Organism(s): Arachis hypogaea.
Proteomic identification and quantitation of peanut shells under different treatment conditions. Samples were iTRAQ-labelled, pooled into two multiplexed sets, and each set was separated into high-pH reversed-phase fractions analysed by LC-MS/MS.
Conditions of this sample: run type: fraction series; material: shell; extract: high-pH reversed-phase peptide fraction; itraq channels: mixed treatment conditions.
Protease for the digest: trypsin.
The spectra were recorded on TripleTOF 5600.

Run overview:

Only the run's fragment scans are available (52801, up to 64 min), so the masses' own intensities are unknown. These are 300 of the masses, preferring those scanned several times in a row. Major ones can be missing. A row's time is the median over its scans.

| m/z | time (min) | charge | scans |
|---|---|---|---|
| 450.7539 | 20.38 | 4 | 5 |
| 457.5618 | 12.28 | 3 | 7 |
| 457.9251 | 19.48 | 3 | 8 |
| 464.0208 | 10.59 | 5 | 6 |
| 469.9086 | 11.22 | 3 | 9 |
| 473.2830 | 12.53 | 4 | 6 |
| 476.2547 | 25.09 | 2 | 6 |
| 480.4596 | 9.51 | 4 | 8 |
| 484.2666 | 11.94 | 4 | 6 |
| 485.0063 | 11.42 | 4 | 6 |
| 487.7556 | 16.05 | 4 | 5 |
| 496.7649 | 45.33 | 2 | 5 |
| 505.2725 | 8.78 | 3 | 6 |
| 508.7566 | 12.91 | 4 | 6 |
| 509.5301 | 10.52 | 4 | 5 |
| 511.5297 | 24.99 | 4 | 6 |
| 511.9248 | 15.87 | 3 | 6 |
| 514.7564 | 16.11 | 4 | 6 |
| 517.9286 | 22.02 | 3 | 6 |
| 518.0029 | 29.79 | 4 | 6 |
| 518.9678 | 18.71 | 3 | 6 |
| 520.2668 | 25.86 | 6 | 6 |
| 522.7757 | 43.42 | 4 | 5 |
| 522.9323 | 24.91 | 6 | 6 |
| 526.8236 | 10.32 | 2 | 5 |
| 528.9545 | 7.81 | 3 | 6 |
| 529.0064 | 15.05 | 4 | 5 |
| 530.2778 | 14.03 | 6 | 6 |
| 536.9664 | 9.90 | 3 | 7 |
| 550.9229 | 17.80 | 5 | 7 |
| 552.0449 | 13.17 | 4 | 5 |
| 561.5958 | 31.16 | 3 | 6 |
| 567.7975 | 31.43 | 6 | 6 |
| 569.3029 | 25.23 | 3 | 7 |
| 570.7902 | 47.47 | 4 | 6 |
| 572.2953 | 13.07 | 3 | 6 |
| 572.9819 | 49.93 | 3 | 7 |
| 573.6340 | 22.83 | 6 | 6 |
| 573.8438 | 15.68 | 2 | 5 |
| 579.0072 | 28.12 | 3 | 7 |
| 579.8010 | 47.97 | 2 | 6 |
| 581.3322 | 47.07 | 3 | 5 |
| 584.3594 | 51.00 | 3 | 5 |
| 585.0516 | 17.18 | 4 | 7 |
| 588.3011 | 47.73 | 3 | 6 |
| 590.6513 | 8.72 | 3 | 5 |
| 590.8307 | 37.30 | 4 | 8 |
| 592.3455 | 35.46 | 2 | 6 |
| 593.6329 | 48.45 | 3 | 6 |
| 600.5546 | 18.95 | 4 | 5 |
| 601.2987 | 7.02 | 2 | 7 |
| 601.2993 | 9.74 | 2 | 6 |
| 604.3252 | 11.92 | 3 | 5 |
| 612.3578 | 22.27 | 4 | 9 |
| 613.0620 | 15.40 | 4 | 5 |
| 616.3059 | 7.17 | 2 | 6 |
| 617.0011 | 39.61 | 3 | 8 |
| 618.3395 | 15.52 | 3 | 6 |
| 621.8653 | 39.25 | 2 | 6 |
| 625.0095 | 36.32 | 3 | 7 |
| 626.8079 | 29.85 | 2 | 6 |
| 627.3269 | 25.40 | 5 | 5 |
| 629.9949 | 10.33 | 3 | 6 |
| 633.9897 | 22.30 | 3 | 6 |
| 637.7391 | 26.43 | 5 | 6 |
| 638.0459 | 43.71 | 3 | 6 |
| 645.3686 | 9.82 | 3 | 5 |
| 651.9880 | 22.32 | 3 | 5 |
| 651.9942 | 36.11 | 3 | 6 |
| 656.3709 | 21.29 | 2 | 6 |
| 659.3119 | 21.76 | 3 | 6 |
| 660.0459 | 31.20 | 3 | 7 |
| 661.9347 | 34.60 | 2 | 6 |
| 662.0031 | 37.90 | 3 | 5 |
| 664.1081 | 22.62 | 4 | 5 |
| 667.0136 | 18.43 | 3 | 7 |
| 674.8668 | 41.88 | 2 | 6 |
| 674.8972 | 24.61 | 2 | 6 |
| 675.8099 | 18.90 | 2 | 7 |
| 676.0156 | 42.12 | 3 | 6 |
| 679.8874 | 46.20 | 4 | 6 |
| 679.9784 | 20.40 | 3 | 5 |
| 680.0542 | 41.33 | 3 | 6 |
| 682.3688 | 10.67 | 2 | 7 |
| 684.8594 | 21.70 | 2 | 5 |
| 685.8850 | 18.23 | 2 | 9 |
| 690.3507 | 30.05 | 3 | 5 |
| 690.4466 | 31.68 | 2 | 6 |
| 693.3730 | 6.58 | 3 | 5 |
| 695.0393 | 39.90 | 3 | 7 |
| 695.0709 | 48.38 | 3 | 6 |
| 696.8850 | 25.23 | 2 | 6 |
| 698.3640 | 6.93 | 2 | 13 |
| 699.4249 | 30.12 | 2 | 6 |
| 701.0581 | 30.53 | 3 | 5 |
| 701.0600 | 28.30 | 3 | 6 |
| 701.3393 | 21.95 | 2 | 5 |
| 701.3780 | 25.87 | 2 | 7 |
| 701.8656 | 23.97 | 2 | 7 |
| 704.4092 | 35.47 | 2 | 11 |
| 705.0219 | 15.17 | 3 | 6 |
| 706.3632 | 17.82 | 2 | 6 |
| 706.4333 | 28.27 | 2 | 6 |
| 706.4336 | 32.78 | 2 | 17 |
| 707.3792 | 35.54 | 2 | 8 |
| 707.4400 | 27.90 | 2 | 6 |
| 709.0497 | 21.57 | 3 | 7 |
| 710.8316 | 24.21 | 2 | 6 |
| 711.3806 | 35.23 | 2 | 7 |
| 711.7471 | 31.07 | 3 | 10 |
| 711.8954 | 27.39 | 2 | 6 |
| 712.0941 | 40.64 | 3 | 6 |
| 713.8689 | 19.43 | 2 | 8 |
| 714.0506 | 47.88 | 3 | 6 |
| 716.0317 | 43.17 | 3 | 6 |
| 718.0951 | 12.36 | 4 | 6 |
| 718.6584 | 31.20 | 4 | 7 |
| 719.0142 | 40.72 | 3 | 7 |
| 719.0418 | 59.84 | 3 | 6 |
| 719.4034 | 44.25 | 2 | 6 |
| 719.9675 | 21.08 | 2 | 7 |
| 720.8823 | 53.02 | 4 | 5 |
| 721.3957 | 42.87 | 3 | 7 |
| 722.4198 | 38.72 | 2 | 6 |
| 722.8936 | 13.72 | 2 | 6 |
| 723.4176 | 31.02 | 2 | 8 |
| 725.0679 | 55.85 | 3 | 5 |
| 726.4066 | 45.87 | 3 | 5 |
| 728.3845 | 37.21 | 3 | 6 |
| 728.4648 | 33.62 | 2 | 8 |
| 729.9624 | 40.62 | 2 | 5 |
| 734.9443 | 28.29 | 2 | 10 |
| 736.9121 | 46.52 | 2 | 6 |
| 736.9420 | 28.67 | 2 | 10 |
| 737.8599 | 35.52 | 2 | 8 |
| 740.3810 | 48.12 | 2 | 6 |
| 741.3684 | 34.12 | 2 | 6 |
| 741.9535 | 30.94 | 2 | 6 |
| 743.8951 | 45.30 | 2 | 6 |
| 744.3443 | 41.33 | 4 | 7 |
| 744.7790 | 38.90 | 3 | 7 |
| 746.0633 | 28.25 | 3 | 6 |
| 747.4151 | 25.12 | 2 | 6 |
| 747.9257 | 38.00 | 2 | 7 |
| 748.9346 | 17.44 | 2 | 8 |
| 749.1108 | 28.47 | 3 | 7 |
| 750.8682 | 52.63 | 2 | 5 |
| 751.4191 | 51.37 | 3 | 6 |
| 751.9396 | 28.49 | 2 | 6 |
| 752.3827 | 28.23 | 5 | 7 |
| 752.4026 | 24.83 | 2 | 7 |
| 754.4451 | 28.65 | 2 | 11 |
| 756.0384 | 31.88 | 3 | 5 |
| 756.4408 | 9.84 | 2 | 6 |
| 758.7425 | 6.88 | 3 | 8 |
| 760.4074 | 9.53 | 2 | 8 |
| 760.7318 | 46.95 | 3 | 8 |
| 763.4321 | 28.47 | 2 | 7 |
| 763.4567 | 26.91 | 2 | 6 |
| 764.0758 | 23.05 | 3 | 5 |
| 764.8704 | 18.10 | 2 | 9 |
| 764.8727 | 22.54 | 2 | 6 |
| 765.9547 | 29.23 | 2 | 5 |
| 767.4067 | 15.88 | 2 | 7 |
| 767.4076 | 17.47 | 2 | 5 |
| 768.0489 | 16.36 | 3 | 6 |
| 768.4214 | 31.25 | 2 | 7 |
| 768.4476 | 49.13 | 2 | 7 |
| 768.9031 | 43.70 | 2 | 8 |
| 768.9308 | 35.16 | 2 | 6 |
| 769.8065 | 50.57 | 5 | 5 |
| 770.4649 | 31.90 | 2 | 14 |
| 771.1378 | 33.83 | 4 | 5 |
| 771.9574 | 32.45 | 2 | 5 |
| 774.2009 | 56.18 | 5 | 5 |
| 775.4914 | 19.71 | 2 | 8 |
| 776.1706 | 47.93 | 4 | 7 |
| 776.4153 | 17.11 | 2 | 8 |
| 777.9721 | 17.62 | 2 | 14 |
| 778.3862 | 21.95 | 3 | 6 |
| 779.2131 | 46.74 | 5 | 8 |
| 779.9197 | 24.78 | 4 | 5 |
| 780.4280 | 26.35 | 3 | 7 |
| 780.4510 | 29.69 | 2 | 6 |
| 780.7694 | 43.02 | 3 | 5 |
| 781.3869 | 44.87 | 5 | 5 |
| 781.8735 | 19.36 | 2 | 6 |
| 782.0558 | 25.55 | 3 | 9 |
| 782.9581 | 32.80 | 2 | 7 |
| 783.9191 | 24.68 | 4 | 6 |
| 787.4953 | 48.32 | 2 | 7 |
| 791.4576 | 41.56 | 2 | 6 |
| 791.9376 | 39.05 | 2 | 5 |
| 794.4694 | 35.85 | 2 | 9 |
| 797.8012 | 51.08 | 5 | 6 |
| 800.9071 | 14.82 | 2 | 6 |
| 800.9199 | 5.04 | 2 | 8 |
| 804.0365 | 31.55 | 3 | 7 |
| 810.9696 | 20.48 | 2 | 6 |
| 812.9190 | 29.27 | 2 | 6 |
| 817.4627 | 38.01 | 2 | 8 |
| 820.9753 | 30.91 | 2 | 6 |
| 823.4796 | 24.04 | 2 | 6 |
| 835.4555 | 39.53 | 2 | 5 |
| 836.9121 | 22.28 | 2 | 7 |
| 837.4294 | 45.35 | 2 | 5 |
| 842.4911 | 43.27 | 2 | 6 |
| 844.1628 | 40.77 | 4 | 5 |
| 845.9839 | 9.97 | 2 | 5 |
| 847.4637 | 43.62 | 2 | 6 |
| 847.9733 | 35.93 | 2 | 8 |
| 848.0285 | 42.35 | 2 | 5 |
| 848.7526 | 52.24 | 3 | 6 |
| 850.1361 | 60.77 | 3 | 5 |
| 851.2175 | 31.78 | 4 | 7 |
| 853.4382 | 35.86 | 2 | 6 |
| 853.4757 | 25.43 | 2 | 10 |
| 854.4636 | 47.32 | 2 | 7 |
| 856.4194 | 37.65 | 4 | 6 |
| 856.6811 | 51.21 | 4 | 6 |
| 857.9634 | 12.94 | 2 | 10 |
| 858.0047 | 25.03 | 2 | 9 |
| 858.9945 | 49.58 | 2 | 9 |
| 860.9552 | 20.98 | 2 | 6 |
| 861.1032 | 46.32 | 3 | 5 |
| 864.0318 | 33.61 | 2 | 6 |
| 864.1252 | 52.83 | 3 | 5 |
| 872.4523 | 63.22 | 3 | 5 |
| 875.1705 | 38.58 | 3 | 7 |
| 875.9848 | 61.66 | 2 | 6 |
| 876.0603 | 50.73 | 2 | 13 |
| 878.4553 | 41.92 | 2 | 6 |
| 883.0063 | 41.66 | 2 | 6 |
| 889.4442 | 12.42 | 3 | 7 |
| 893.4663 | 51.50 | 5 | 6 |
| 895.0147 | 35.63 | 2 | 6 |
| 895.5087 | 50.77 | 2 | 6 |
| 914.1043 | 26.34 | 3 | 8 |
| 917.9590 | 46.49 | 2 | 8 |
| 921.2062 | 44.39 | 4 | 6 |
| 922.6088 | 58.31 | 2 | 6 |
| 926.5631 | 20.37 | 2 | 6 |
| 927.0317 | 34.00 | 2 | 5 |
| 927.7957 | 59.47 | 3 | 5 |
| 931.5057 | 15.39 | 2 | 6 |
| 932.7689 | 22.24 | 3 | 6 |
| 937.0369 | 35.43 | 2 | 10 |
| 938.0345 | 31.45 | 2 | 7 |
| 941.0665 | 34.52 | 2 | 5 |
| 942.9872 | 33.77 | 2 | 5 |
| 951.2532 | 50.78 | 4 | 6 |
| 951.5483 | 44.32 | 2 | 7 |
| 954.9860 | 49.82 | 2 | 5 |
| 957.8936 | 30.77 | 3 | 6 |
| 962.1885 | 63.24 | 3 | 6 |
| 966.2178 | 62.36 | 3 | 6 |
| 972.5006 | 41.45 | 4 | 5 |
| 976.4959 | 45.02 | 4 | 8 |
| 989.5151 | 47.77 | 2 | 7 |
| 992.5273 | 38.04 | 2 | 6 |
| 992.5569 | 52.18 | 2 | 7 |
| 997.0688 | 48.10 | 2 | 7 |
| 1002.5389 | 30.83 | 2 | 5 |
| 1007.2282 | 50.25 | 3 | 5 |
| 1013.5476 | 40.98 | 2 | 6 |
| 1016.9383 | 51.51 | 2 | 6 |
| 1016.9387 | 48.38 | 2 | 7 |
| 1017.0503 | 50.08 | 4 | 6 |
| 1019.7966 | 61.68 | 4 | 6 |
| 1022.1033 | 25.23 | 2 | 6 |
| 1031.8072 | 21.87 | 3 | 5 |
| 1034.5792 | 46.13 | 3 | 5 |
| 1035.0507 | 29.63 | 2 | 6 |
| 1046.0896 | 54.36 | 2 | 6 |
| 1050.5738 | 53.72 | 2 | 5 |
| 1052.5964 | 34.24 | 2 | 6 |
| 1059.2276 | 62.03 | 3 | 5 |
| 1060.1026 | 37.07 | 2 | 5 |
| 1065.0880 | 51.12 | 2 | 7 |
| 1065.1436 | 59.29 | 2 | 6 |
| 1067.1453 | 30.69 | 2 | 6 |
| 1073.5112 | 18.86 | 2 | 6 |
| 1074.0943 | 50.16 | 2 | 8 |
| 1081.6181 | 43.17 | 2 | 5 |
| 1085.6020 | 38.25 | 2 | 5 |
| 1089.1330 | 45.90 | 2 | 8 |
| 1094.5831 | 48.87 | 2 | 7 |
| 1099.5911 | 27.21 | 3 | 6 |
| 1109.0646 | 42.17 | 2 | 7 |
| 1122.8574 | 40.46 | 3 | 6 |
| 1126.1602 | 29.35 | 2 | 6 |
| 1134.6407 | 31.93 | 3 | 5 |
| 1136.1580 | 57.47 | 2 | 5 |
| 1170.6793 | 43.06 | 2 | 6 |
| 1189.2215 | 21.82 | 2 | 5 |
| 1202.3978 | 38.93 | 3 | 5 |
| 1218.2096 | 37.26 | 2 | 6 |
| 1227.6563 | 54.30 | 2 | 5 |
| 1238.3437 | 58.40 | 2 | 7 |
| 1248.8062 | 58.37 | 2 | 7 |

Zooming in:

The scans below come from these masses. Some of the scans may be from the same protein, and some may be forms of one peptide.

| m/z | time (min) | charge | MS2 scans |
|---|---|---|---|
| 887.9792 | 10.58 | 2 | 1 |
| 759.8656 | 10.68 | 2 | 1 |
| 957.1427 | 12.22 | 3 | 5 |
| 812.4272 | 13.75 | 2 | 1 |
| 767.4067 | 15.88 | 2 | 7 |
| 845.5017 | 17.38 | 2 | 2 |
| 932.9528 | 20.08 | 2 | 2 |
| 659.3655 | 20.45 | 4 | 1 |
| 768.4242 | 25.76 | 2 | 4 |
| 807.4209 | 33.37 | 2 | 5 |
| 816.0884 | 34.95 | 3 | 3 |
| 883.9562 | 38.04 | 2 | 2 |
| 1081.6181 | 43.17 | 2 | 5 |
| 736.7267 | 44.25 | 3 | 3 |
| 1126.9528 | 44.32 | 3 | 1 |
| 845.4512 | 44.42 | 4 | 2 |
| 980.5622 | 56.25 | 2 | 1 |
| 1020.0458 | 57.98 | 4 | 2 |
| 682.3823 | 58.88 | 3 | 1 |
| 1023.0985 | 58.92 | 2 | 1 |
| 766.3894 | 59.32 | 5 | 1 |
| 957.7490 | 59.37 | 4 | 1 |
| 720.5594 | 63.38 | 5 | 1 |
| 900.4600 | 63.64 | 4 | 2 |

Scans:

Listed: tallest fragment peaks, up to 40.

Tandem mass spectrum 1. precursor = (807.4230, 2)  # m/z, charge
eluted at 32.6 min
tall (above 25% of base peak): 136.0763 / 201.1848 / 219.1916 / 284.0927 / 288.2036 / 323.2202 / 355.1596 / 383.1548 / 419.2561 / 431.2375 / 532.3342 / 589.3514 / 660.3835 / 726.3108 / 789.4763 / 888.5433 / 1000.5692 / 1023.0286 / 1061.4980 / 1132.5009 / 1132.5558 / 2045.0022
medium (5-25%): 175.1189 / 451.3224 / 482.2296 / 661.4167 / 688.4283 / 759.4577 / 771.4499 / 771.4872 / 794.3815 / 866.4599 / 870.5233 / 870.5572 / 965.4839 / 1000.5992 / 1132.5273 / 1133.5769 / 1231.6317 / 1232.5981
Assignment: [+304.2054]-NAVVTVPAYFND (good)
What each peak is:
726.3108 → y6
419.2561 → b1 +[+304.2054]-N
688.4283 → b4 +AVV
789.4763 → b5 +T
888.5433 → b6 +V
870.5233 → b6-H2O
136.0763 → imm Y

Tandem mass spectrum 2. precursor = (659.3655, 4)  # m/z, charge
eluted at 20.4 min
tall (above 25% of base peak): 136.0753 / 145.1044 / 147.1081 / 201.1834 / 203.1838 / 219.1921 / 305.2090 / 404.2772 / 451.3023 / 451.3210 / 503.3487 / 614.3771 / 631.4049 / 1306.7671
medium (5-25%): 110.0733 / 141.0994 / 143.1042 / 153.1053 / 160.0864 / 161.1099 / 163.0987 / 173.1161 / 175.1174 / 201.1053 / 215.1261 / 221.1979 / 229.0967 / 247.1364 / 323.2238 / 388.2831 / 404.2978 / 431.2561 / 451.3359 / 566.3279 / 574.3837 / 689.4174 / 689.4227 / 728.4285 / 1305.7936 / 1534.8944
Assignment: [+304.2054]-VVAGAGDK[+304.2054]PMIC[+57.0215]VNYK[+304.2054] (firm)
What each peak is:
451.3210 → y1 +K[+304.2054]
614.3771 → y2 +Y
728.4285 → y3 +N
404.2772 → b1 +[+304.2054]-V
503.3487 → b2 +V
574.3837 → b3 +A
631.4049 → b4 +G
1534.8944 → b10
136.0753 → imm Y
305.2090 → cleaved tag

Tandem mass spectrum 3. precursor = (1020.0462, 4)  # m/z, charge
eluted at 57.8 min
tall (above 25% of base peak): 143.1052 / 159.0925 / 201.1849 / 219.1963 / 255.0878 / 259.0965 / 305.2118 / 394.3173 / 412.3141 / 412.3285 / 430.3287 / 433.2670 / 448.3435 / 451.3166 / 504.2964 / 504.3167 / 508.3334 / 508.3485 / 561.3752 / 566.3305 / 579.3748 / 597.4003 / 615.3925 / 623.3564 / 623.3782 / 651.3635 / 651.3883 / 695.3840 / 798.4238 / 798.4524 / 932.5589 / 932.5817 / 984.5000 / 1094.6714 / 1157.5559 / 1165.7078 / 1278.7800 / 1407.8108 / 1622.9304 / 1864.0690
Assignment: [+304.2054]-K[+304.2054]IEDAIEQSIQWLDSNQLAEADEFEDK[+304.2054] (good)
What each peak is:
451.3166 → y1 +K[+304.2054]
695.3840 → y3 +ED
1157.5559 → y7
1094.6714 → b4
1165.7078 → b5 +A
1278.7800 → b6 +I
1407.8108 → b7 +E
1622.9304 → b9 +QS
1864.0690 → b11 +IQ
159.0925 → imm W
305.2118 → cleaved tag

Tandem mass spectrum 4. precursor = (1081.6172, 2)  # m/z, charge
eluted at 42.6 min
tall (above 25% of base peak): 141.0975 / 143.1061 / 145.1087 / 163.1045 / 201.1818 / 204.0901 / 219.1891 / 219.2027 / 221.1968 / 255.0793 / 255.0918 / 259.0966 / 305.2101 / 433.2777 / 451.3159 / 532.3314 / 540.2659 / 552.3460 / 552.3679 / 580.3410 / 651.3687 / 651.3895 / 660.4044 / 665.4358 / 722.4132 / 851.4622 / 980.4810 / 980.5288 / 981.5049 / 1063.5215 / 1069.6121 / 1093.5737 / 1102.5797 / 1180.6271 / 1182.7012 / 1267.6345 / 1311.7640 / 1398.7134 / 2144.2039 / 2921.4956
Assignment: [+304.2054]-QFAAEEISSMVLTK[+304.2054] (firm)
What each peak is:
451.3159 → y1 +K[+304.2054]
552.3679 → y2 +T
1069.6121 → y7
1182.7012 → y8 +I
1311.7640 → y9 +E
433.2777 → b1 +[+304.2054]-Q
580.3410 → b2 +F
651.3687 → b3 +A
722.4132 → b4 +A
851.4622 → b5 +E
980.4810 → b6 +E
1093.5737 → b7 +I
1180.6271 → b8 +S
1267.6345 → b9 +S
1398.7134 → b10 +M
552.3460 → a2
305.2101 → cleaved tag

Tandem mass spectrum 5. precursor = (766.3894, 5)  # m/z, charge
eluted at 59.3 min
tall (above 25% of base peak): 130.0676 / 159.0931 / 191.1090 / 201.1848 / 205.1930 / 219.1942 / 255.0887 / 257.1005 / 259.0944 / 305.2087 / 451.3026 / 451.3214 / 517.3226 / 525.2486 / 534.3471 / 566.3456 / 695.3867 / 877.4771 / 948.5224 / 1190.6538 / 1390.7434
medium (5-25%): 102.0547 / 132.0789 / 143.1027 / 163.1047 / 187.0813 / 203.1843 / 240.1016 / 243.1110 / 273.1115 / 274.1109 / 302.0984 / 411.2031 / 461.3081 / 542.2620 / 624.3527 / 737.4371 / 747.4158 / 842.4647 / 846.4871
Assignment: TK[+304.2054]IDDAIEQAIQWLDANQLAEADEFEDK[+304.2054] (good)
What each peak is:
451.3214 → y1 +K[+304.2054]
566.3456 → y2 +D
695.3867 → y3 +E
842.4647 → y4 +F
534.3471 → b2 +TK[+304.2054]
877.4771 → b5 +IDD
948.5224 → b6 +A
1190.6538 → b8 +IE
517.3226 → b2-NH3
302.0984 → internal DDA
102.0547 → imm E
159.0931 → imm W

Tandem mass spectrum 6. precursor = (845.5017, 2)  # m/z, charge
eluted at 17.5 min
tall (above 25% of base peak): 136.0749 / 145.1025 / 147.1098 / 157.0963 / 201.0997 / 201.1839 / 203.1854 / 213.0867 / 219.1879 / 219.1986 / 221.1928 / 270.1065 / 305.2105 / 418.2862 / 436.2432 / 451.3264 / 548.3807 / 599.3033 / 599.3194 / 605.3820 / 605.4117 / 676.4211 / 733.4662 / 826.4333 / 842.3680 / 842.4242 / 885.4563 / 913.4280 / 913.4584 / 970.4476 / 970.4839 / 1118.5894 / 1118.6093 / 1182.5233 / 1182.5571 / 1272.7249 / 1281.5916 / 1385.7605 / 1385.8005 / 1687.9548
Assignment: [+304.2054]-ITFTGSTAVGK[+304.2054] (tentative)
What each peak is:
451.3264 → y1 +K[+304.2054]
1272.7249 → y10
305.2105 → cleaved tag

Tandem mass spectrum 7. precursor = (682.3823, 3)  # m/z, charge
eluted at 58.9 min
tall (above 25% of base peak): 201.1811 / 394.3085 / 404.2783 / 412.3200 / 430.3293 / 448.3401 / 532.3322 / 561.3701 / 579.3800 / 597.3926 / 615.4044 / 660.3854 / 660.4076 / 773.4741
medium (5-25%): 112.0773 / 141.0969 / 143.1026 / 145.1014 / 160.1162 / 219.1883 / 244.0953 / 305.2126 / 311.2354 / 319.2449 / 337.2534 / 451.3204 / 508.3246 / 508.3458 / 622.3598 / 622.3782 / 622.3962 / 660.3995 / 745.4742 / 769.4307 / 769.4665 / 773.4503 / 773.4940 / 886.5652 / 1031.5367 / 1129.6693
Assignment: [+304.2054]-VQQLLQDFFNGK[+304.2054] (firm)
What each peak is:
451.3204 → y1 +K[+304.2054]
508.3458 → y2 +G
622.3782 → y3 +N
1031.5367 → y6 +DFF
404.2783 → b1 +[+304.2054]-V
532.3322 → b2 +Q
660.3995 → b3 +Q
773.4741 → b4 +L
886.5652 → b5 +L
1129.6693 → b7 +QD
305.2126 → cleaved tag

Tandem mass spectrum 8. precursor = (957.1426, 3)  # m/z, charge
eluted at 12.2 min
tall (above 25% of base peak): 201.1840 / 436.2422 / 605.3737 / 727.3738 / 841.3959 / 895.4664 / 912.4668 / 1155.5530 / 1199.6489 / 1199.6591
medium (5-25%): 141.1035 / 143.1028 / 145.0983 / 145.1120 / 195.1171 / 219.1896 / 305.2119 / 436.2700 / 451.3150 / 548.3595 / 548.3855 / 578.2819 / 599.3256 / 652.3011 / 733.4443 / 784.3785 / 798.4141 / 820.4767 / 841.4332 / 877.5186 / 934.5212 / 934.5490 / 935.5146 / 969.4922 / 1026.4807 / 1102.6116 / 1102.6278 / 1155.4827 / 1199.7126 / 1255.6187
Assignment: [+304.2054]-MYQGGAGGEVDDDAPPAGGSGAGPK[+304.2054] (firm)
What each peak is:
451.3150 → y1 +K[+304.2054]
733.4443 → y5
820.4767 → y6 +S
877.5186 → y7 +G
934.5212 → y8 +G
1102.6116 → y10 +PA
1199.6591 → y11 +P
599.3256 → b2 +[+304.2054]-MY
727.3738 → b3 +Q
841.4332 → b5 +GG
912.4668 → b6 +A
969.4922 → b7 +G
1026.4807 → b8 +G
1155.5530 → b9 +E
305.2119 → cleaved tag

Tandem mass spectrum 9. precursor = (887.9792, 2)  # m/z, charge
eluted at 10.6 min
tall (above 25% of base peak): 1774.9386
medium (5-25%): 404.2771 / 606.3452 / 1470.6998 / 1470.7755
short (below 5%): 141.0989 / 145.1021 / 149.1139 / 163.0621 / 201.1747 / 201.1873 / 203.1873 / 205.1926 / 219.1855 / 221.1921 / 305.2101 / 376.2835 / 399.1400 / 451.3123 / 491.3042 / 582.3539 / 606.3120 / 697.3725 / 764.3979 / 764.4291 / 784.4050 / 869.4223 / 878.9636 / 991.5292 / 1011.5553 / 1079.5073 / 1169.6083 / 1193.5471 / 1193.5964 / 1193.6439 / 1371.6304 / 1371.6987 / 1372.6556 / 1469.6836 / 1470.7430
Assignment: [+304.2054]-VSDASVQSDMK[+304.2054] (firm)
What each peak is:
451.3123 → y1 +K[+304.2054]
582.3539 → y2 +M
697.3725 → y3 +D
784.4050 → y4 +S
1011.5553 → y6 +VQ
1169.6083 → y8 +AS
1371.6987 → y10 +SD
404.2771 → b1 +[+304.2054]-V
491.3042 → b2 +S
606.3452 → b3 +D
764.3979 → b5 +AS
991.5292 → b7 +VQ
1193.5964 → b9 +SD
376.2835 → a1
878.9636 → parent-H2O++
1774.9386 → parent
305.2101 → cleaved tag

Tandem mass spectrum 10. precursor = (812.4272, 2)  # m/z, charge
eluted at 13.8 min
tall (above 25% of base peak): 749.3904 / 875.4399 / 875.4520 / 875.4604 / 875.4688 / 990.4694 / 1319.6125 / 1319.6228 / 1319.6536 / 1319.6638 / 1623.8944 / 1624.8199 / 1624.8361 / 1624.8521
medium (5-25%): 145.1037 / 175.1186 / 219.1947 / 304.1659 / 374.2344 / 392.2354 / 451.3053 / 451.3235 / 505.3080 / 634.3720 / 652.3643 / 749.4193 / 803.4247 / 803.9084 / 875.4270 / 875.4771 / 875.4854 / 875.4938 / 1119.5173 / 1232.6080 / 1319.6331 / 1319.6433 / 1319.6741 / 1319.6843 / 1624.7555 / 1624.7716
Assignment: [+304.2054]-SLEN[+0.9840]SLSAAAAER (firm)
What each peak is:
175.1186 → y1 +R
304.1659 → y2 +E
875.4604 → y9
990.4694 → y10 +N[+0.9840]
1119.5173 → y11 +E
1232.6080 → y12 +L
634.3720 → b3 +[+304.2054]-SLE
749.3904 → b4 +N[+0.9840]
803.4247 → parent-H2O++
803.9084 → parent-NH3++

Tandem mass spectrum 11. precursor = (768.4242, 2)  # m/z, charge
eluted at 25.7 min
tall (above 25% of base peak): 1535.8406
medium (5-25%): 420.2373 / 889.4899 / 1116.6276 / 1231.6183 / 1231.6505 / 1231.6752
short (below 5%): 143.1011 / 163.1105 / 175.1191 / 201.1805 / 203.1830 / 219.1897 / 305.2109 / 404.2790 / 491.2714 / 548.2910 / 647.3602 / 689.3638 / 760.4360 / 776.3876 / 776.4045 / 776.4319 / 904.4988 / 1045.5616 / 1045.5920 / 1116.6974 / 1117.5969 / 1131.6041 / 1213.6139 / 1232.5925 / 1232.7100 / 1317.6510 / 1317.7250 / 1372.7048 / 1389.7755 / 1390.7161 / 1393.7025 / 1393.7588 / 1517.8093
Assignment: [+304.2054]-DAGVISGLNVMR (firm)
What each peak is:
175.1191 → y1 +R
689.3638 → y6
776.4045 → y7 +S
889.4899 → y8 +I
1045.5920 → y10 +GV
1116.6276 → y11 +A
420.2373 → b1 +[+304.2054]-D
491.2714 → b2 +A
548.2910 → b3 +G
647.3602 → b4 +V
760.4360 → b5 +I
904.4988 → b7 +SG
1131.6041 → b9 +LN
1535.8406 → parent
305.2109 → cleaved tag

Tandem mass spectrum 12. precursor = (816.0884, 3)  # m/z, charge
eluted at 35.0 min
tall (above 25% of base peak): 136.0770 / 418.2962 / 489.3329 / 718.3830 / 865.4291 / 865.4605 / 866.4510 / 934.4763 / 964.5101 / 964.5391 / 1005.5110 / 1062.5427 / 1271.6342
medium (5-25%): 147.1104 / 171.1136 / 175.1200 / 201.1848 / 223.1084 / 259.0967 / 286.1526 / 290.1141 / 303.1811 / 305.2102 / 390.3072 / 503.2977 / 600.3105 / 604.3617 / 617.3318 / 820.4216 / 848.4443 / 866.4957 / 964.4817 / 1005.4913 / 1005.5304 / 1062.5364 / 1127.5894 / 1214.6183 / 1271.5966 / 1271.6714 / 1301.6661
Assignment: [+304.2054]-IAN[+0.9840]DTNAGLGSYVFTNSIQR (firm)
What each peak is:
175.1200 → y1 +R
303.1811 → y2 +Q
503.2977 → y4 +SI
617.3318 → y5 +N
718.3830 → y6 +T
865.4605 → y7 +F
964.5101 → y8 +V
1127.5894 → y9 +Y
1214.6183 → y10 +S
1271.6342 → y11 +G
418.2962 → b1 +[+304.2054]-I
489.3329 → b2 +A
604.3617 → b3 +N[+0.9840]
820.4216 → b5 +DT
934.4763 → b6 +N
1005.5110 → b7 +A
1062.5364 → b8 +G
286.1526 → y2-NH3
600.3105 → y5-NH3
1301.6661 → b11-H2O
390.3072 → a1
171.1136 → internal GL
136.0770 → imm Y
305.2102 → cleaved tag

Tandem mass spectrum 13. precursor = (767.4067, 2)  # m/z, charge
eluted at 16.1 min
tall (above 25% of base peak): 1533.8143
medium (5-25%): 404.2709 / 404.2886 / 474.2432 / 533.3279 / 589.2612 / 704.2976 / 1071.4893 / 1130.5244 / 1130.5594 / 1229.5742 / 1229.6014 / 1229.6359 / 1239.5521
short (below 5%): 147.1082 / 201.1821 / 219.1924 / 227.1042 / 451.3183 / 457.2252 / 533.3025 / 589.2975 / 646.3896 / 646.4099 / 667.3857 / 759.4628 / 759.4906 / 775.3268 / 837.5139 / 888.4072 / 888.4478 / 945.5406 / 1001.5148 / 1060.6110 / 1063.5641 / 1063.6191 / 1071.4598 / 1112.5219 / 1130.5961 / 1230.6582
Assignment: [+304.2054]-VEIIAN[+0.9840]DQGNR (firm)
What each peak is:
474.2432 → y4
589.2612 → y5 +D
704.2976 → y6 +N[+0.9840]
775.3268 → y7 +A
888.4072 → y8 +I
1001.5148 → y9 +I
1130.5594 → y10 +E
404.2886 → b1 +[+304.2054]-V
533.3279 → b2 +E
646.4099 → b3 +I
759.4906 → b4 +I
945.5406 → b6 +AN[+0.9840]
1112.5219 → y10-H2O
1533.8143 → parent

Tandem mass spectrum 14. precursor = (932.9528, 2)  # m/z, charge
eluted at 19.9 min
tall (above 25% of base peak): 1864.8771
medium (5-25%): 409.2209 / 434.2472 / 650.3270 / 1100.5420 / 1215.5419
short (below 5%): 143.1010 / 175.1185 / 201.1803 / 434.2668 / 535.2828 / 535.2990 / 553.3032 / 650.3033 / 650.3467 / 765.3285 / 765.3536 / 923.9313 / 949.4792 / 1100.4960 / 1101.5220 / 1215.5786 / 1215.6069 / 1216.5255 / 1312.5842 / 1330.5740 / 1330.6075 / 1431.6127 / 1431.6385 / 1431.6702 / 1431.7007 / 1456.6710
Assignment: [+304.2054]-ETN[+0.9840]DAIASAYDAYR (firm)
What each peak is:
175.1185 → y1 +R
409.2209 → y3 +AY
1100.5420 → y10
1215.5786 → y11 +D
1330.6075 → y12 +N[+0.9840]
1431.6385 → y13 +T
434.2472 → b1 +[+304.2054]-E
535.2990 → b2 +T
650.3270 → b3 +N[+0.9840]
765.3536 → b4 +D
949.4792 → b6 +AI
1456.6710 → b11
1312.5842 → y12-H2O
923.9313 → parent-H2O++
1864.8771 → parent

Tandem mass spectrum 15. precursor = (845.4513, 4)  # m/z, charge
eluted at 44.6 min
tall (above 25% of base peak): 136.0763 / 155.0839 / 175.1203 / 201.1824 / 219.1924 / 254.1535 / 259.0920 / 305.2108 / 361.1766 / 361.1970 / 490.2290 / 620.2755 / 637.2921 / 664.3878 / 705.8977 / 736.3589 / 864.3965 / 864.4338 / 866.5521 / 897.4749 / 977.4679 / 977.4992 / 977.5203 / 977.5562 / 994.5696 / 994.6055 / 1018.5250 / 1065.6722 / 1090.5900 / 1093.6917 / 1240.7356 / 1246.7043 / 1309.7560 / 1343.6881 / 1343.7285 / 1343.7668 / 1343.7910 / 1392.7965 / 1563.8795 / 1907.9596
Assignment: [+304.2054]-K[+304.2054]EQVFSTYSDNQPGVLIQVFEGER (firm)
What each peak is:
175.1203 → y1 +R
361.1766 → y3 +GE
490.2290 → y4 +E
637.2921 → y5 +F
736.3589 → y6 +V
864.4338 → y7 +Q
977.4992 → y8 +I
1090.5900 → y9 +L
1343.7285 → y12 +PGV
866.5521 → b2 +[+304.2054]-K[+304.2054]E
994.6055 → b3 +Q
1093.6917 → b4 +V
1240.7356 → b5 +F
664.3878 → b6++ +S
897.4749 → b10++
1907.9596 → b11 +N
1018.5250 → b12++ +Q
620.2755 → y5-NH3
1309.7560 → b6-H2O
136.0763 → imm Y
305.2108 → cleaved tag

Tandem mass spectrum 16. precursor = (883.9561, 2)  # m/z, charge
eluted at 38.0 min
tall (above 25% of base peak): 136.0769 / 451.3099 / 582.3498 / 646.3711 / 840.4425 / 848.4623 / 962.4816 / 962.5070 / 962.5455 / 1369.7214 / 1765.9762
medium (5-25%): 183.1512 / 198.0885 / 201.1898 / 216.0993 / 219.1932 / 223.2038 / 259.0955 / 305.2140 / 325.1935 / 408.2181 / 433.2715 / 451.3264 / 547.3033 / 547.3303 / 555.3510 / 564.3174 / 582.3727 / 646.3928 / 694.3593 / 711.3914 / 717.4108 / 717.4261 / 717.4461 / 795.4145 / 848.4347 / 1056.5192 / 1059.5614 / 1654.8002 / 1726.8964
Assignment: [+304.2054]-NQVAMNPINTVFD (firm)
What each peak is:
646.3928 → b3 +[+304.2054]-NQV
717.4261 → b4 +A
848.4623 → b5 +M
962.5070 → b6 +N
1059.5614 → b7 +P
1369.7214 → b10-H2O
305.2140 → cleaved tag

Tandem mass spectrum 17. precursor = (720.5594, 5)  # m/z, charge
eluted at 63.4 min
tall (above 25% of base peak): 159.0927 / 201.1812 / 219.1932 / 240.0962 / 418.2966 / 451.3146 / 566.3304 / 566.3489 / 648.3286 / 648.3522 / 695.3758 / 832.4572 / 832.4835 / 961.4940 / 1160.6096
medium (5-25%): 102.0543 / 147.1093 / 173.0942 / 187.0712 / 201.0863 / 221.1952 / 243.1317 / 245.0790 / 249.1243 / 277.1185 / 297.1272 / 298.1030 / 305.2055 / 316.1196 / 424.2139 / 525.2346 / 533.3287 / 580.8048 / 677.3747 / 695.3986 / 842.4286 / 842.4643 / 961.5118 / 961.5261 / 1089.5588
Relative to scan 5, the neutral mass is about 229.15 Da lighter. The peaks in common include scan 5's y1, y2, y3 and y4. Moved by the same mass: that scan's b8 to 961.5118 (b6 here).
Assignment: [+304.2054]-IDDAIEQAIQWLDANQLAEADEFEDK[+304.2054] (good)
What each peak is:
451.3146 → y1 +K[+304.2054]
566.3489 → y2 +D
695.3986 → y3 +E
842.4643 → y4 +F
418.2966 → b1 +[+304.2054]-I
533.3287 → b2 +D
648.3522 → b3 +D
832.4835 → b5 +AI
961.5118 → b6 +E
1089.5588 → b7 +Q
1160.6096 → b8 +A
677.3747 → y3-H2O
173.0942 → internal AE-CO
187.0712 → internal DA
201.0863 → internal AE
245.0790 → internal DE
249.1243 → internal EF-CO
277.1185 → internal EF
102.0543 → imm E
159.0927 → imm W

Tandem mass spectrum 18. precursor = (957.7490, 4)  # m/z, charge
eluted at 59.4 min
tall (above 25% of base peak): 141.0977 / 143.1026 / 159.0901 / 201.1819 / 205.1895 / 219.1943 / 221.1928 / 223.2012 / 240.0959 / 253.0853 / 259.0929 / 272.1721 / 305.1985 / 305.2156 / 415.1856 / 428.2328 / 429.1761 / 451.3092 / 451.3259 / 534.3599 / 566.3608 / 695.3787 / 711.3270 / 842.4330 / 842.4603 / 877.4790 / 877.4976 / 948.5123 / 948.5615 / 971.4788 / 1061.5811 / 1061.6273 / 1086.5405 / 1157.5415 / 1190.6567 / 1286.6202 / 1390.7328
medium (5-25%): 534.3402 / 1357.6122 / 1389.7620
The same neutral mass as scan 5, at another charge and at about the same time. The peaks in common include that scan's b2, b5, b6, b8, y1, y3 and y4.
Assignment: TK[+304.2054]IDDAIEQAIQWLDANQLAEADEFEDK[+304.2054] (good)
What each peak is:
451.3259 → y1 +K[+304.2054]
695.3787 → y3 +ED
842.4603 → y4 +F
1086.5405 → y6 +DE
1157.5415 → y7 +A
1286.6202 → y8 +E
534.3599 → b2 +TK[+304.2054]
877.4976 → b5 +IDD
948.5123 → b6 +A
1061.6273 → b7 +I
1190.6567 → b8 +E
1389.7620 → b10 +QA
415.1856 → internal IDDA
428.2328 → internal IQW
429.1761 → internal DANQ
159.0901 → imm W
305.2156 → cleaved tag

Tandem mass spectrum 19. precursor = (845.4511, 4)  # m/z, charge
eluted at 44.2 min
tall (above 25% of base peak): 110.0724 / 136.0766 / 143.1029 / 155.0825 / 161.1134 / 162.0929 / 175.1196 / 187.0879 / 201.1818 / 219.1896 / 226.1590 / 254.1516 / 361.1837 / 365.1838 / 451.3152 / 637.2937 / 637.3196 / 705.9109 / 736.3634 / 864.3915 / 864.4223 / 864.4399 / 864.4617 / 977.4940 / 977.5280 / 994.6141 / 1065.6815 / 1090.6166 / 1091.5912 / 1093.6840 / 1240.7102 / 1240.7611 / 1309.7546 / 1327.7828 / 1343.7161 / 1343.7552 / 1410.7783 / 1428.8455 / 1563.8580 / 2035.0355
Same precursor as scan 15 and at about the same time. Shared peaks include that scan's b3, b4, b5, y1, y3, y5, y6 and y7.
Assignment: [+304.2054]-K[+304.2054]EQVFSTYSDNQPGVLIQVFEGER (firm)
What each peak is:
175.1196 → y1 +R
361.1837 → y3 +GE
637.2937 → y5 +FE
736.3634 → y6 +V
864.4223 → y7 +Q
994.6141 → b3 +[+304.2054]-K[+304.2054]EQ
1093.6840 → b4 +V
1240.7611 → b5 +F
1327.7828 → b6 +S
1428.8455 → b7 +T
705.9109 → b7-H2O++
155.0825 → internal PG
254.1516 → internal PGV
136.0766 → imm Y

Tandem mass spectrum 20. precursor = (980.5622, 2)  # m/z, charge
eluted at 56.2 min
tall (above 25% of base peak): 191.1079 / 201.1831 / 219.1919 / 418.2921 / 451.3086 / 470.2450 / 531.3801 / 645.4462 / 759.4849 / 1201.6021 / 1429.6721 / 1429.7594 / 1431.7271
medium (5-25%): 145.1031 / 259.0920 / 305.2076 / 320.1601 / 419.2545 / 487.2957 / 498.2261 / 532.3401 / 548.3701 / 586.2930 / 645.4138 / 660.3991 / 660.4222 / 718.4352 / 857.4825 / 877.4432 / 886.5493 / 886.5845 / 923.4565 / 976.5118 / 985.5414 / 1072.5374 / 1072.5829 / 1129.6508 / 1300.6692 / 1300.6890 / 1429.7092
Assignment: [+304.2054]-ILEVESQLQEALQR (firm)
What each peak is:
487.2957 → y4
857.4825 → y7 +LQE
985.5414 → y8 +Q
1072.5829 → y9 +S
1201.6021 → y10 +E
1300.6890 → y11 +V
1429.7092 → y12 +E
418.2921 → b1 +[+304.2054]-I
531.3801 → b2 +L
660.4222 → b3 +E
759.4849 → b4 +V

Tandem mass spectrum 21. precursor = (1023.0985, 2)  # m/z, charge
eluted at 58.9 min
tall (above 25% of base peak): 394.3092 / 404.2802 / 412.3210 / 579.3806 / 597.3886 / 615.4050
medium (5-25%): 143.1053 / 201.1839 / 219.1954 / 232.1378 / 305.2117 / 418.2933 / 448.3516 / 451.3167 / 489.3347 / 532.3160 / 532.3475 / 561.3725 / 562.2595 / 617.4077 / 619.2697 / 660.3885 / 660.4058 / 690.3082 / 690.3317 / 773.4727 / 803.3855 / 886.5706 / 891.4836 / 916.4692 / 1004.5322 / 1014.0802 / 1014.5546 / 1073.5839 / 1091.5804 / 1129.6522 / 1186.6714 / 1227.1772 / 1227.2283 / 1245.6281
Same neutral mass as scan 7, in a different charge state and at about the same time. Shared peaks include that scan's b1, b3, b4, b5, b7 and y1.
Assignment: [+304.2054]-VQQLLQDFFNGK[+304.2054] (firm)
What each peak is:
451.3167 → y1 +K[+304.2054]
404.2802 → b1 +[+304.2054]-V
532.3475 → b2 +Q
660.4058 → b3 +Q
773.4727 → b4 +L
886.5706 → b5 +L
1129.6522 → b7 +QD
1014.0802 → parent-H2O++
1014.5546 → parent-NH3++
305.2117 → cleaved tag

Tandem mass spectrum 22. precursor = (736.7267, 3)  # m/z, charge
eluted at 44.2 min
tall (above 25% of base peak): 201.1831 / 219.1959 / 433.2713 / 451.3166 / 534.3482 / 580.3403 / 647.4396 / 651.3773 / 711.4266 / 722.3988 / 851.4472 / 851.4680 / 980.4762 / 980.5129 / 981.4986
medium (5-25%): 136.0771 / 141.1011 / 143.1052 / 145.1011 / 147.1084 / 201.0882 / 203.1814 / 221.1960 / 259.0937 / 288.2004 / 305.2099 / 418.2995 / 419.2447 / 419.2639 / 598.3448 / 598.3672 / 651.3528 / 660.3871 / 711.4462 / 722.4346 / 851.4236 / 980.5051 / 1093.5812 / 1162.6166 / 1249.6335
Assignment: [+304.2054]-QFAAEEISSMVLM[+15.9949]K[+304.2054] (firm)
What each peak is:
451.3166 → y1 +K[+304.2054]
598.3448 → y2 +M[+15.9949]
711.4462 → y3 +L
433.2713 → b1 +[+304.2054]-Q
580.3403 → b2 +F
651.3773 → b3 +A
851.4472 → b5 +AE
980.5051 → b6 +E
1093.5812 → b7 +I
647.4396 → y3-CH4SO
1162.6166 → b8-H2O
1249.6335 → b9-H2O
305.2099 → cleaved tag

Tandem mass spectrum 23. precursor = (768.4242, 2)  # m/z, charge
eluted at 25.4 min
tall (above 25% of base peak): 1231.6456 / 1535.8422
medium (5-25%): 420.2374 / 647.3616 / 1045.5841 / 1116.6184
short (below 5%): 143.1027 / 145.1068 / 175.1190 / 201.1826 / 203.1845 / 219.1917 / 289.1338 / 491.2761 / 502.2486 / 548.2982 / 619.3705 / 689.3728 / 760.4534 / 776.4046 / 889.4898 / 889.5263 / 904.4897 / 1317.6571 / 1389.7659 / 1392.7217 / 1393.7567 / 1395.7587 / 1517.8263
The same precursor as scan 11 and at about the same time. Recurring here: that scan's b5, b7, y1, y6, y7, y8, y10 and y11.
Assignment: [+304.2054]-DAGVISGLNVMR (firm)
What each peak is:
175.1190 → y1 +R
689.3728 → y6
776.4046 → y7 +S
889.4898 → y8 +I
1045.5841 → y10 +GV
1116.6184 → y11 +A
420.2374 → b1 +[+304.2054]-D
491.2761 → b2 +A
548.2982 → b3 +G
647.3616 → b4 +V
760.4534 → b5 +I
904.4897 → b7 +SG
289.1338 → y2-NH3
502.2486 → y4-NH3
619.3705 → a4
1535.8422 → parent

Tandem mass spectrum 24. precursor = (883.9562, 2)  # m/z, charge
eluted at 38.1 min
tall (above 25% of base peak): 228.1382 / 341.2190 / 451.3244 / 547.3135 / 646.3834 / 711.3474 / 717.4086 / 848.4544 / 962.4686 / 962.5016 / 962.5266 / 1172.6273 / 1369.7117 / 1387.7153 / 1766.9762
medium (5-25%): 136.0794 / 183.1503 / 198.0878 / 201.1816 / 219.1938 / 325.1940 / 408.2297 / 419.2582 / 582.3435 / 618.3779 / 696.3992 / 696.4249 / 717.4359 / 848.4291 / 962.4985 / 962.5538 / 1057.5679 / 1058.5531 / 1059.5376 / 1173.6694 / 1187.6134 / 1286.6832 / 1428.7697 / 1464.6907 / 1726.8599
Same precursor as scan 16 and at about the same time. The peaks in common include scan 16's b3, b5, b6 and b7.
Assignment: [+304.2054]-NQVAMNPINTVFD (firm)
What each peak is:
419.2582 → b1 +[+304.2054]-N
547.3135 → b2 +Q
646.3834 → b3 +V
717.4086 → b4 +A
848.4544 → b5 +M
962.5016 → b6 +N
1059.5376 → b7 +P
1172.6273 → b8 +I
1286.6832 → b9 +N
1387.7153 → b10 +T
1369.7117 → b10-H2O
618.3779 → a3

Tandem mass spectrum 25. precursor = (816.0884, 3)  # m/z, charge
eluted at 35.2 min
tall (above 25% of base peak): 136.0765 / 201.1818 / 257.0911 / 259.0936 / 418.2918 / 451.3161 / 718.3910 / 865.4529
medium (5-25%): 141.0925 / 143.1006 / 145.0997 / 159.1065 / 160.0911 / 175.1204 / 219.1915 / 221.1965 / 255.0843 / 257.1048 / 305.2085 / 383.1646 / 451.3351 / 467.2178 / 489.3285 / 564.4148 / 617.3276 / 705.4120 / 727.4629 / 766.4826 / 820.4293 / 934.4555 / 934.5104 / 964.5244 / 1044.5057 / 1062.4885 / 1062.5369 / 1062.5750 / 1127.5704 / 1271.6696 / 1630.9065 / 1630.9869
Same precursor as scan 12 and at about the same time. Recurring here: scan 12's b5, b8, y1, y5, y6, y7, y8 and y9.
Assignment: [+304.2054]-IAN[+0.9840]DTNAGLGSYVFTNSIQR (good) / [+304.2054]-IANDTN[+0.9840]AGLGSYVFTNSIQR (speculative)
What each peak is, taking the likeliest candidate:
175.1204 → y1 +R
617.3276 → y5
718.3910 → y6 +T
865.4529 → y7 +F
964.5244 → y8 +V
1127.5704 → y9 +Y
418.2918 → b1 +[+304.2054]-I
489.3285 → b2 +A
820.4293 → b5 +N[+0.9840]DT
1062.5369 → b8 +NAG
1044.5057 → b8-H2O
136.0765 → imm Y

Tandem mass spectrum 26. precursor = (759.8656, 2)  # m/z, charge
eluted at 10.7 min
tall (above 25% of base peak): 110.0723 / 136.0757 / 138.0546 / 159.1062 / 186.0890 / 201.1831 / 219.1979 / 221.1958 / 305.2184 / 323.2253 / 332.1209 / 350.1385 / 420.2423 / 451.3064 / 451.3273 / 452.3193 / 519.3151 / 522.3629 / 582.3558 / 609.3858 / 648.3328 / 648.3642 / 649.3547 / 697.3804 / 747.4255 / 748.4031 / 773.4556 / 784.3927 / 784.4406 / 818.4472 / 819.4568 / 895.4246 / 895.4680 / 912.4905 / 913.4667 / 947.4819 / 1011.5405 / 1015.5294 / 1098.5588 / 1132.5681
Assignment: FSDASVQSDMK[+304.2054] (firm)
What each peak is:
582.3558 → y2 +MK[+304.2054]
697.3804 → y3 +D
912.4905 → y5 +QS
1011.5405 → y6 +V
1098.5588 → y7 +S
350.1385 → b3 +FSD
332.1209 → b3-H2O

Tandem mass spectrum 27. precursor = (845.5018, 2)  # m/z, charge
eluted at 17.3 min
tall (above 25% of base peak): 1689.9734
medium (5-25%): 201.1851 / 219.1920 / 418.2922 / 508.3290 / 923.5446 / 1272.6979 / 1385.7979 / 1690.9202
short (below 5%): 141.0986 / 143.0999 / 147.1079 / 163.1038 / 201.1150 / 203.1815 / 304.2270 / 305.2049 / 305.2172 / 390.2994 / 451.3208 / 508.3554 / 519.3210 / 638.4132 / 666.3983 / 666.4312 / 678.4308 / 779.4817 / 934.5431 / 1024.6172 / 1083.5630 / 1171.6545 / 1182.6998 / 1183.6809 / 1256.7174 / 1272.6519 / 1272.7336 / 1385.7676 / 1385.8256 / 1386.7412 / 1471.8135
Assignment: [+304.2054]-ITFTGSTAVGK[+304.2054] (firm)
What each peak is:
451.3208 → y1 +K[+304.2054]
508.3290 → y2 +G
678.4308 → y4 +AV
779.4817 → y5 +T
923.5446 → y7 +GS
1171.6545 → y9 +FT
1272.6979 → y10 +T
418.2922 → b1 +[+304.2054]-I
666.3983 → b3 +TF
390.2994 → a1
638.4132 → a3

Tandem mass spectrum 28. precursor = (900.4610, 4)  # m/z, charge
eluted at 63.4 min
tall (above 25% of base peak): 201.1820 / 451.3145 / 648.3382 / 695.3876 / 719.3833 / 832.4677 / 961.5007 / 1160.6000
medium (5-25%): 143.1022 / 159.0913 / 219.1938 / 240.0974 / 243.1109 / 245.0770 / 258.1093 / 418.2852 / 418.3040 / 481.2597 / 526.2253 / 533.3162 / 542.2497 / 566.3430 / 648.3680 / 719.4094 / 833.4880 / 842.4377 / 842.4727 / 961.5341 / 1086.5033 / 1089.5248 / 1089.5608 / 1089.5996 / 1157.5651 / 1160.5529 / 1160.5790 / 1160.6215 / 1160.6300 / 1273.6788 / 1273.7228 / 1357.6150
The same neutral mass as scan 17, at another charge and at about the same time. Shared peaks include that scan's b5, b6, b7, b8, y1, y2, y3 and y4.
Assignment: [+304.2054]-IDDAIEQAIQWLDANQLAEADEFEDK[+304.2054] (firm)
What each peak is:
451.3145 → y1 +K[+304.2054]
566.3430 → y2 +D
695.3876 → y3 +E
842.4727 → y4 +F
1086.5033 → y6 +DE
1157.5651 → y7 +A
1357.6150 → y9 +AE
418.3040 → b1 +[+304.2054]-I
533.3162 → b2 +D
648.3382 → b3 +D
719.3833 → b4 +A
832.4677 → b5 +I
961.5007 → b6 +E
1089.5608 → b7 +Q
1160.6000 → b8 +A
1273.6788 → b9 +I
245.0770 → internal DE
159.0913 → imm W

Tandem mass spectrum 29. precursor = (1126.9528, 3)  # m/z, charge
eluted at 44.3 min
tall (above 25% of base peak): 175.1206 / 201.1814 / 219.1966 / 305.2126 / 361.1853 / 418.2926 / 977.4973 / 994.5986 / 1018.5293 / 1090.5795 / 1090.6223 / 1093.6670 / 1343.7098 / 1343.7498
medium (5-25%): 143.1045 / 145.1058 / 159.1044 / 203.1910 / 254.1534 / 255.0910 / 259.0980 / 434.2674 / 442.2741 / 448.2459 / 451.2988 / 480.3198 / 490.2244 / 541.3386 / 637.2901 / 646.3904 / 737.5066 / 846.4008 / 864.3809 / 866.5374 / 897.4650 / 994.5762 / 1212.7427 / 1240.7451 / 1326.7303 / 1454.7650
Same neutral mass as scan 15, in a different charge state and at about the same time. The peaks in common include that scan's b12++, y1, y3, y4, y5, y8, y9 and y12.
Assignment: [+304.2054]-K[+304.2054]EQVFSTYSDNQPGVLIQVFEGER (firm)
What each peak is:
175.1206 → y1 +R
361.1853 → y3 +GE
490.2244 → y4 +E
637.2901 → y5 +F
977.4973 → y8 +IQV
1090.5795 → y9 +L
1343.7498 → y12 +PGV
737.5066 → b1 +[+304.2054]-K[+304.2054]
866.5374 → b2 +E
994.5986 → b3 +Q
1093.6670 → b4 +V
1240.7451 → b5 +F
897.4650 → b10++
1018.5293 → b12++ +NQ
846.4008 → y7-H2O
1326.7303 → y12-NH3
1454.7650 → y13-NH3
1212.7427 → a5
305.2126 → cleaved tag

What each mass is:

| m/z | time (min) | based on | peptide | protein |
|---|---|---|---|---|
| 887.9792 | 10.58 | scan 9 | [+304.2054]-VSDASVQSDMK[+304.2054] | Heat shock cognate 70 kDa protein (A0A445DA98) |
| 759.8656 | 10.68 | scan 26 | FSDASVQSDMK[+304.2054] | a variant or close relative of Heat shock cognate 70 kDa protein (A0A445DA98) |
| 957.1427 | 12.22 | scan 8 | [+304.2054]-MYQGGAGGEVDDDAPPAGGSGAGPK[+304.2054] | Heat shock cognate 70 kDa protein (A0A445DA98) |
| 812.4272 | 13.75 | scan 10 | [+304.2054]-SLEN[+0.9840]SLSAAAAER | WIT1/2 N-terminal helical bundle domain-containing protein (A0A445E2K3) |
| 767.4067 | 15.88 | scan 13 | [+304.2054]-VEIIAN[+0.9840]DQGNR | Heat shock cognate 70 kDa protein (A0A445DA98) |
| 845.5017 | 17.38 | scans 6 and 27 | [+304.2054]-ITFTGSTAVGK[+304.2054] | Succinate-semialdehyde dehydrogenase (A0A445CEU3) |
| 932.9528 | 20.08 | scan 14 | [+304.2054]-ETN[+0.9840]DAIASAYDAYR | Succinate-semialdehyde dehydrogenase (A0A445CEU3) |
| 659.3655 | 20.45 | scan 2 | [+304.2054]-VVAGAGDK[+304.2054]PMIC[+57.0215]VNYK[+304.2054] | Heat shock cognate 70 kDa protein (A0A445DA98) |
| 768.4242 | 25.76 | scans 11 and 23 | [+304.2054]-DAGVISGLNVMR | a variant or close relative of Heat shock cognate 70 kDa protein (A0A445DA98) |
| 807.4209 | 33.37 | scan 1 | [+304.2054]-NAVVTVPAYFND | Heat shock cognate 70 kDa protein (A0A445DA98) |
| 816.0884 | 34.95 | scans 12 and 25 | [+304.2054]-IAN[+0.9840]DTNAGLGSYVFTNSIQR | Succinate-semialdehyde dehydrogenase (A0A445CEU3) |
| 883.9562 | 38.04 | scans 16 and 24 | [+304.2054]-NQVAMNPINTVFD | Heat shock cognate 70 kDa protein (A0A445DA98) |
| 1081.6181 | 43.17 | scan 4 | [+304.2054]-QFAAEEISSMVLTK[+304.2054] | Heat shock cognate 70 kDa protein (A0A445DA98) |
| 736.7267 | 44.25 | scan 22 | [+304.2054]-QFAAEEISSMVLM[+15.9949]K[+304.2054] | a variant or close relative of Heat shock cognate 70 kDa protein (A0A445DA98) |
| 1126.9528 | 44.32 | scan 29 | [+304.2054]-K[+304.2054]EQVFSTYSDNQPGVLIQVFEGER | a variant or close relative of Heat shock cognate 70 kDa protein (A0A445DA98) |
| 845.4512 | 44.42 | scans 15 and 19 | [+304.2054]-K[+304.2054]EQVFSTYSDNQPGVLIQVFEGER | a variant or close relative of Heat shock cognate 70 kDa protein (A0A445DA98) |
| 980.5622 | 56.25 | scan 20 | [+304.2054]-ILEVESQLQEALQR | WIT1/2 N-terminal helical bundle domain-containing protein (A0A445E2K3) |
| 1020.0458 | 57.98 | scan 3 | [+304.2054]-K[+304.2054]IEDAIEQSIQWLDSNQLAEADEFEDK[+304.2054] | a variant or close relative of Heat shock cognate 70 kDa protein (A0A445DA98) |
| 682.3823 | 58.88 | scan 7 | [+304.2054]-VQQLLQDFFNGK[+304.2054] | Heat shock cognate 70 kDa protein (A0A445DA98) |
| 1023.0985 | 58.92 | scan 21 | [+304.2054]-VQQLLQDFFNGK[+304.2054] | Heat shock cognate 70 kDa protein (A0A445DA98) |
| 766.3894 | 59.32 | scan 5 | TK[+304.2054]IDDAIEQAIQWLDANQLAEADEFEDK[+304.2054] | Heat shock cognate 70 kDa protein (A0A445DA98) |
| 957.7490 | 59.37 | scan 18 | TK[+304.2054]IDDAIEQAIQWLDANQLAEADEFEDK[+304.2054] | Heat shock cognate 70 kDa protein (A0A445DA98) |
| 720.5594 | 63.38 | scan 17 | [+304.2054]-IDDAIEQAIQWLDANQLAEADEFEDK[+304.2054] | Heat shock cognate 70 kDa protein (A0A445DA98) |
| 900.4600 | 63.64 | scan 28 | [+304.2054]-IDDAIEQAIQWLDANQLAEADEFEDK[+304.2054] | Heat shock cognate 70 kDa protein (A0A445DA98) |

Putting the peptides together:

- Scans 1, 2, 3, 4, 5, 7, 8, 9, 11, 13, 15, 16, 17, 18, 19, 21, 22, 23, 24, 26, 28 and 29: 15 peptides of Heat shock cognate 70 kDa protein (Ahy_A04g017187, A0A445DA98) or of its close relatives.
- Scans 10 and 20: 2 peptides of WIT1/2 N-terminal helical bundle domain-containing protein (Ahy_A03g016214, A0A445E2K3). These scans cover residues 692-704 and 939-952 of its 1357 residues.
- Scans 12, 14, 25 and 27: 3 peptides of Succinate-semialdehyde dehydrogenase (Ahy_A07g035935, A0A445CEU3). These scans cover residues 102-115, 282-292 and 459-478 of its 539 residues. Scan 6 may belong here too.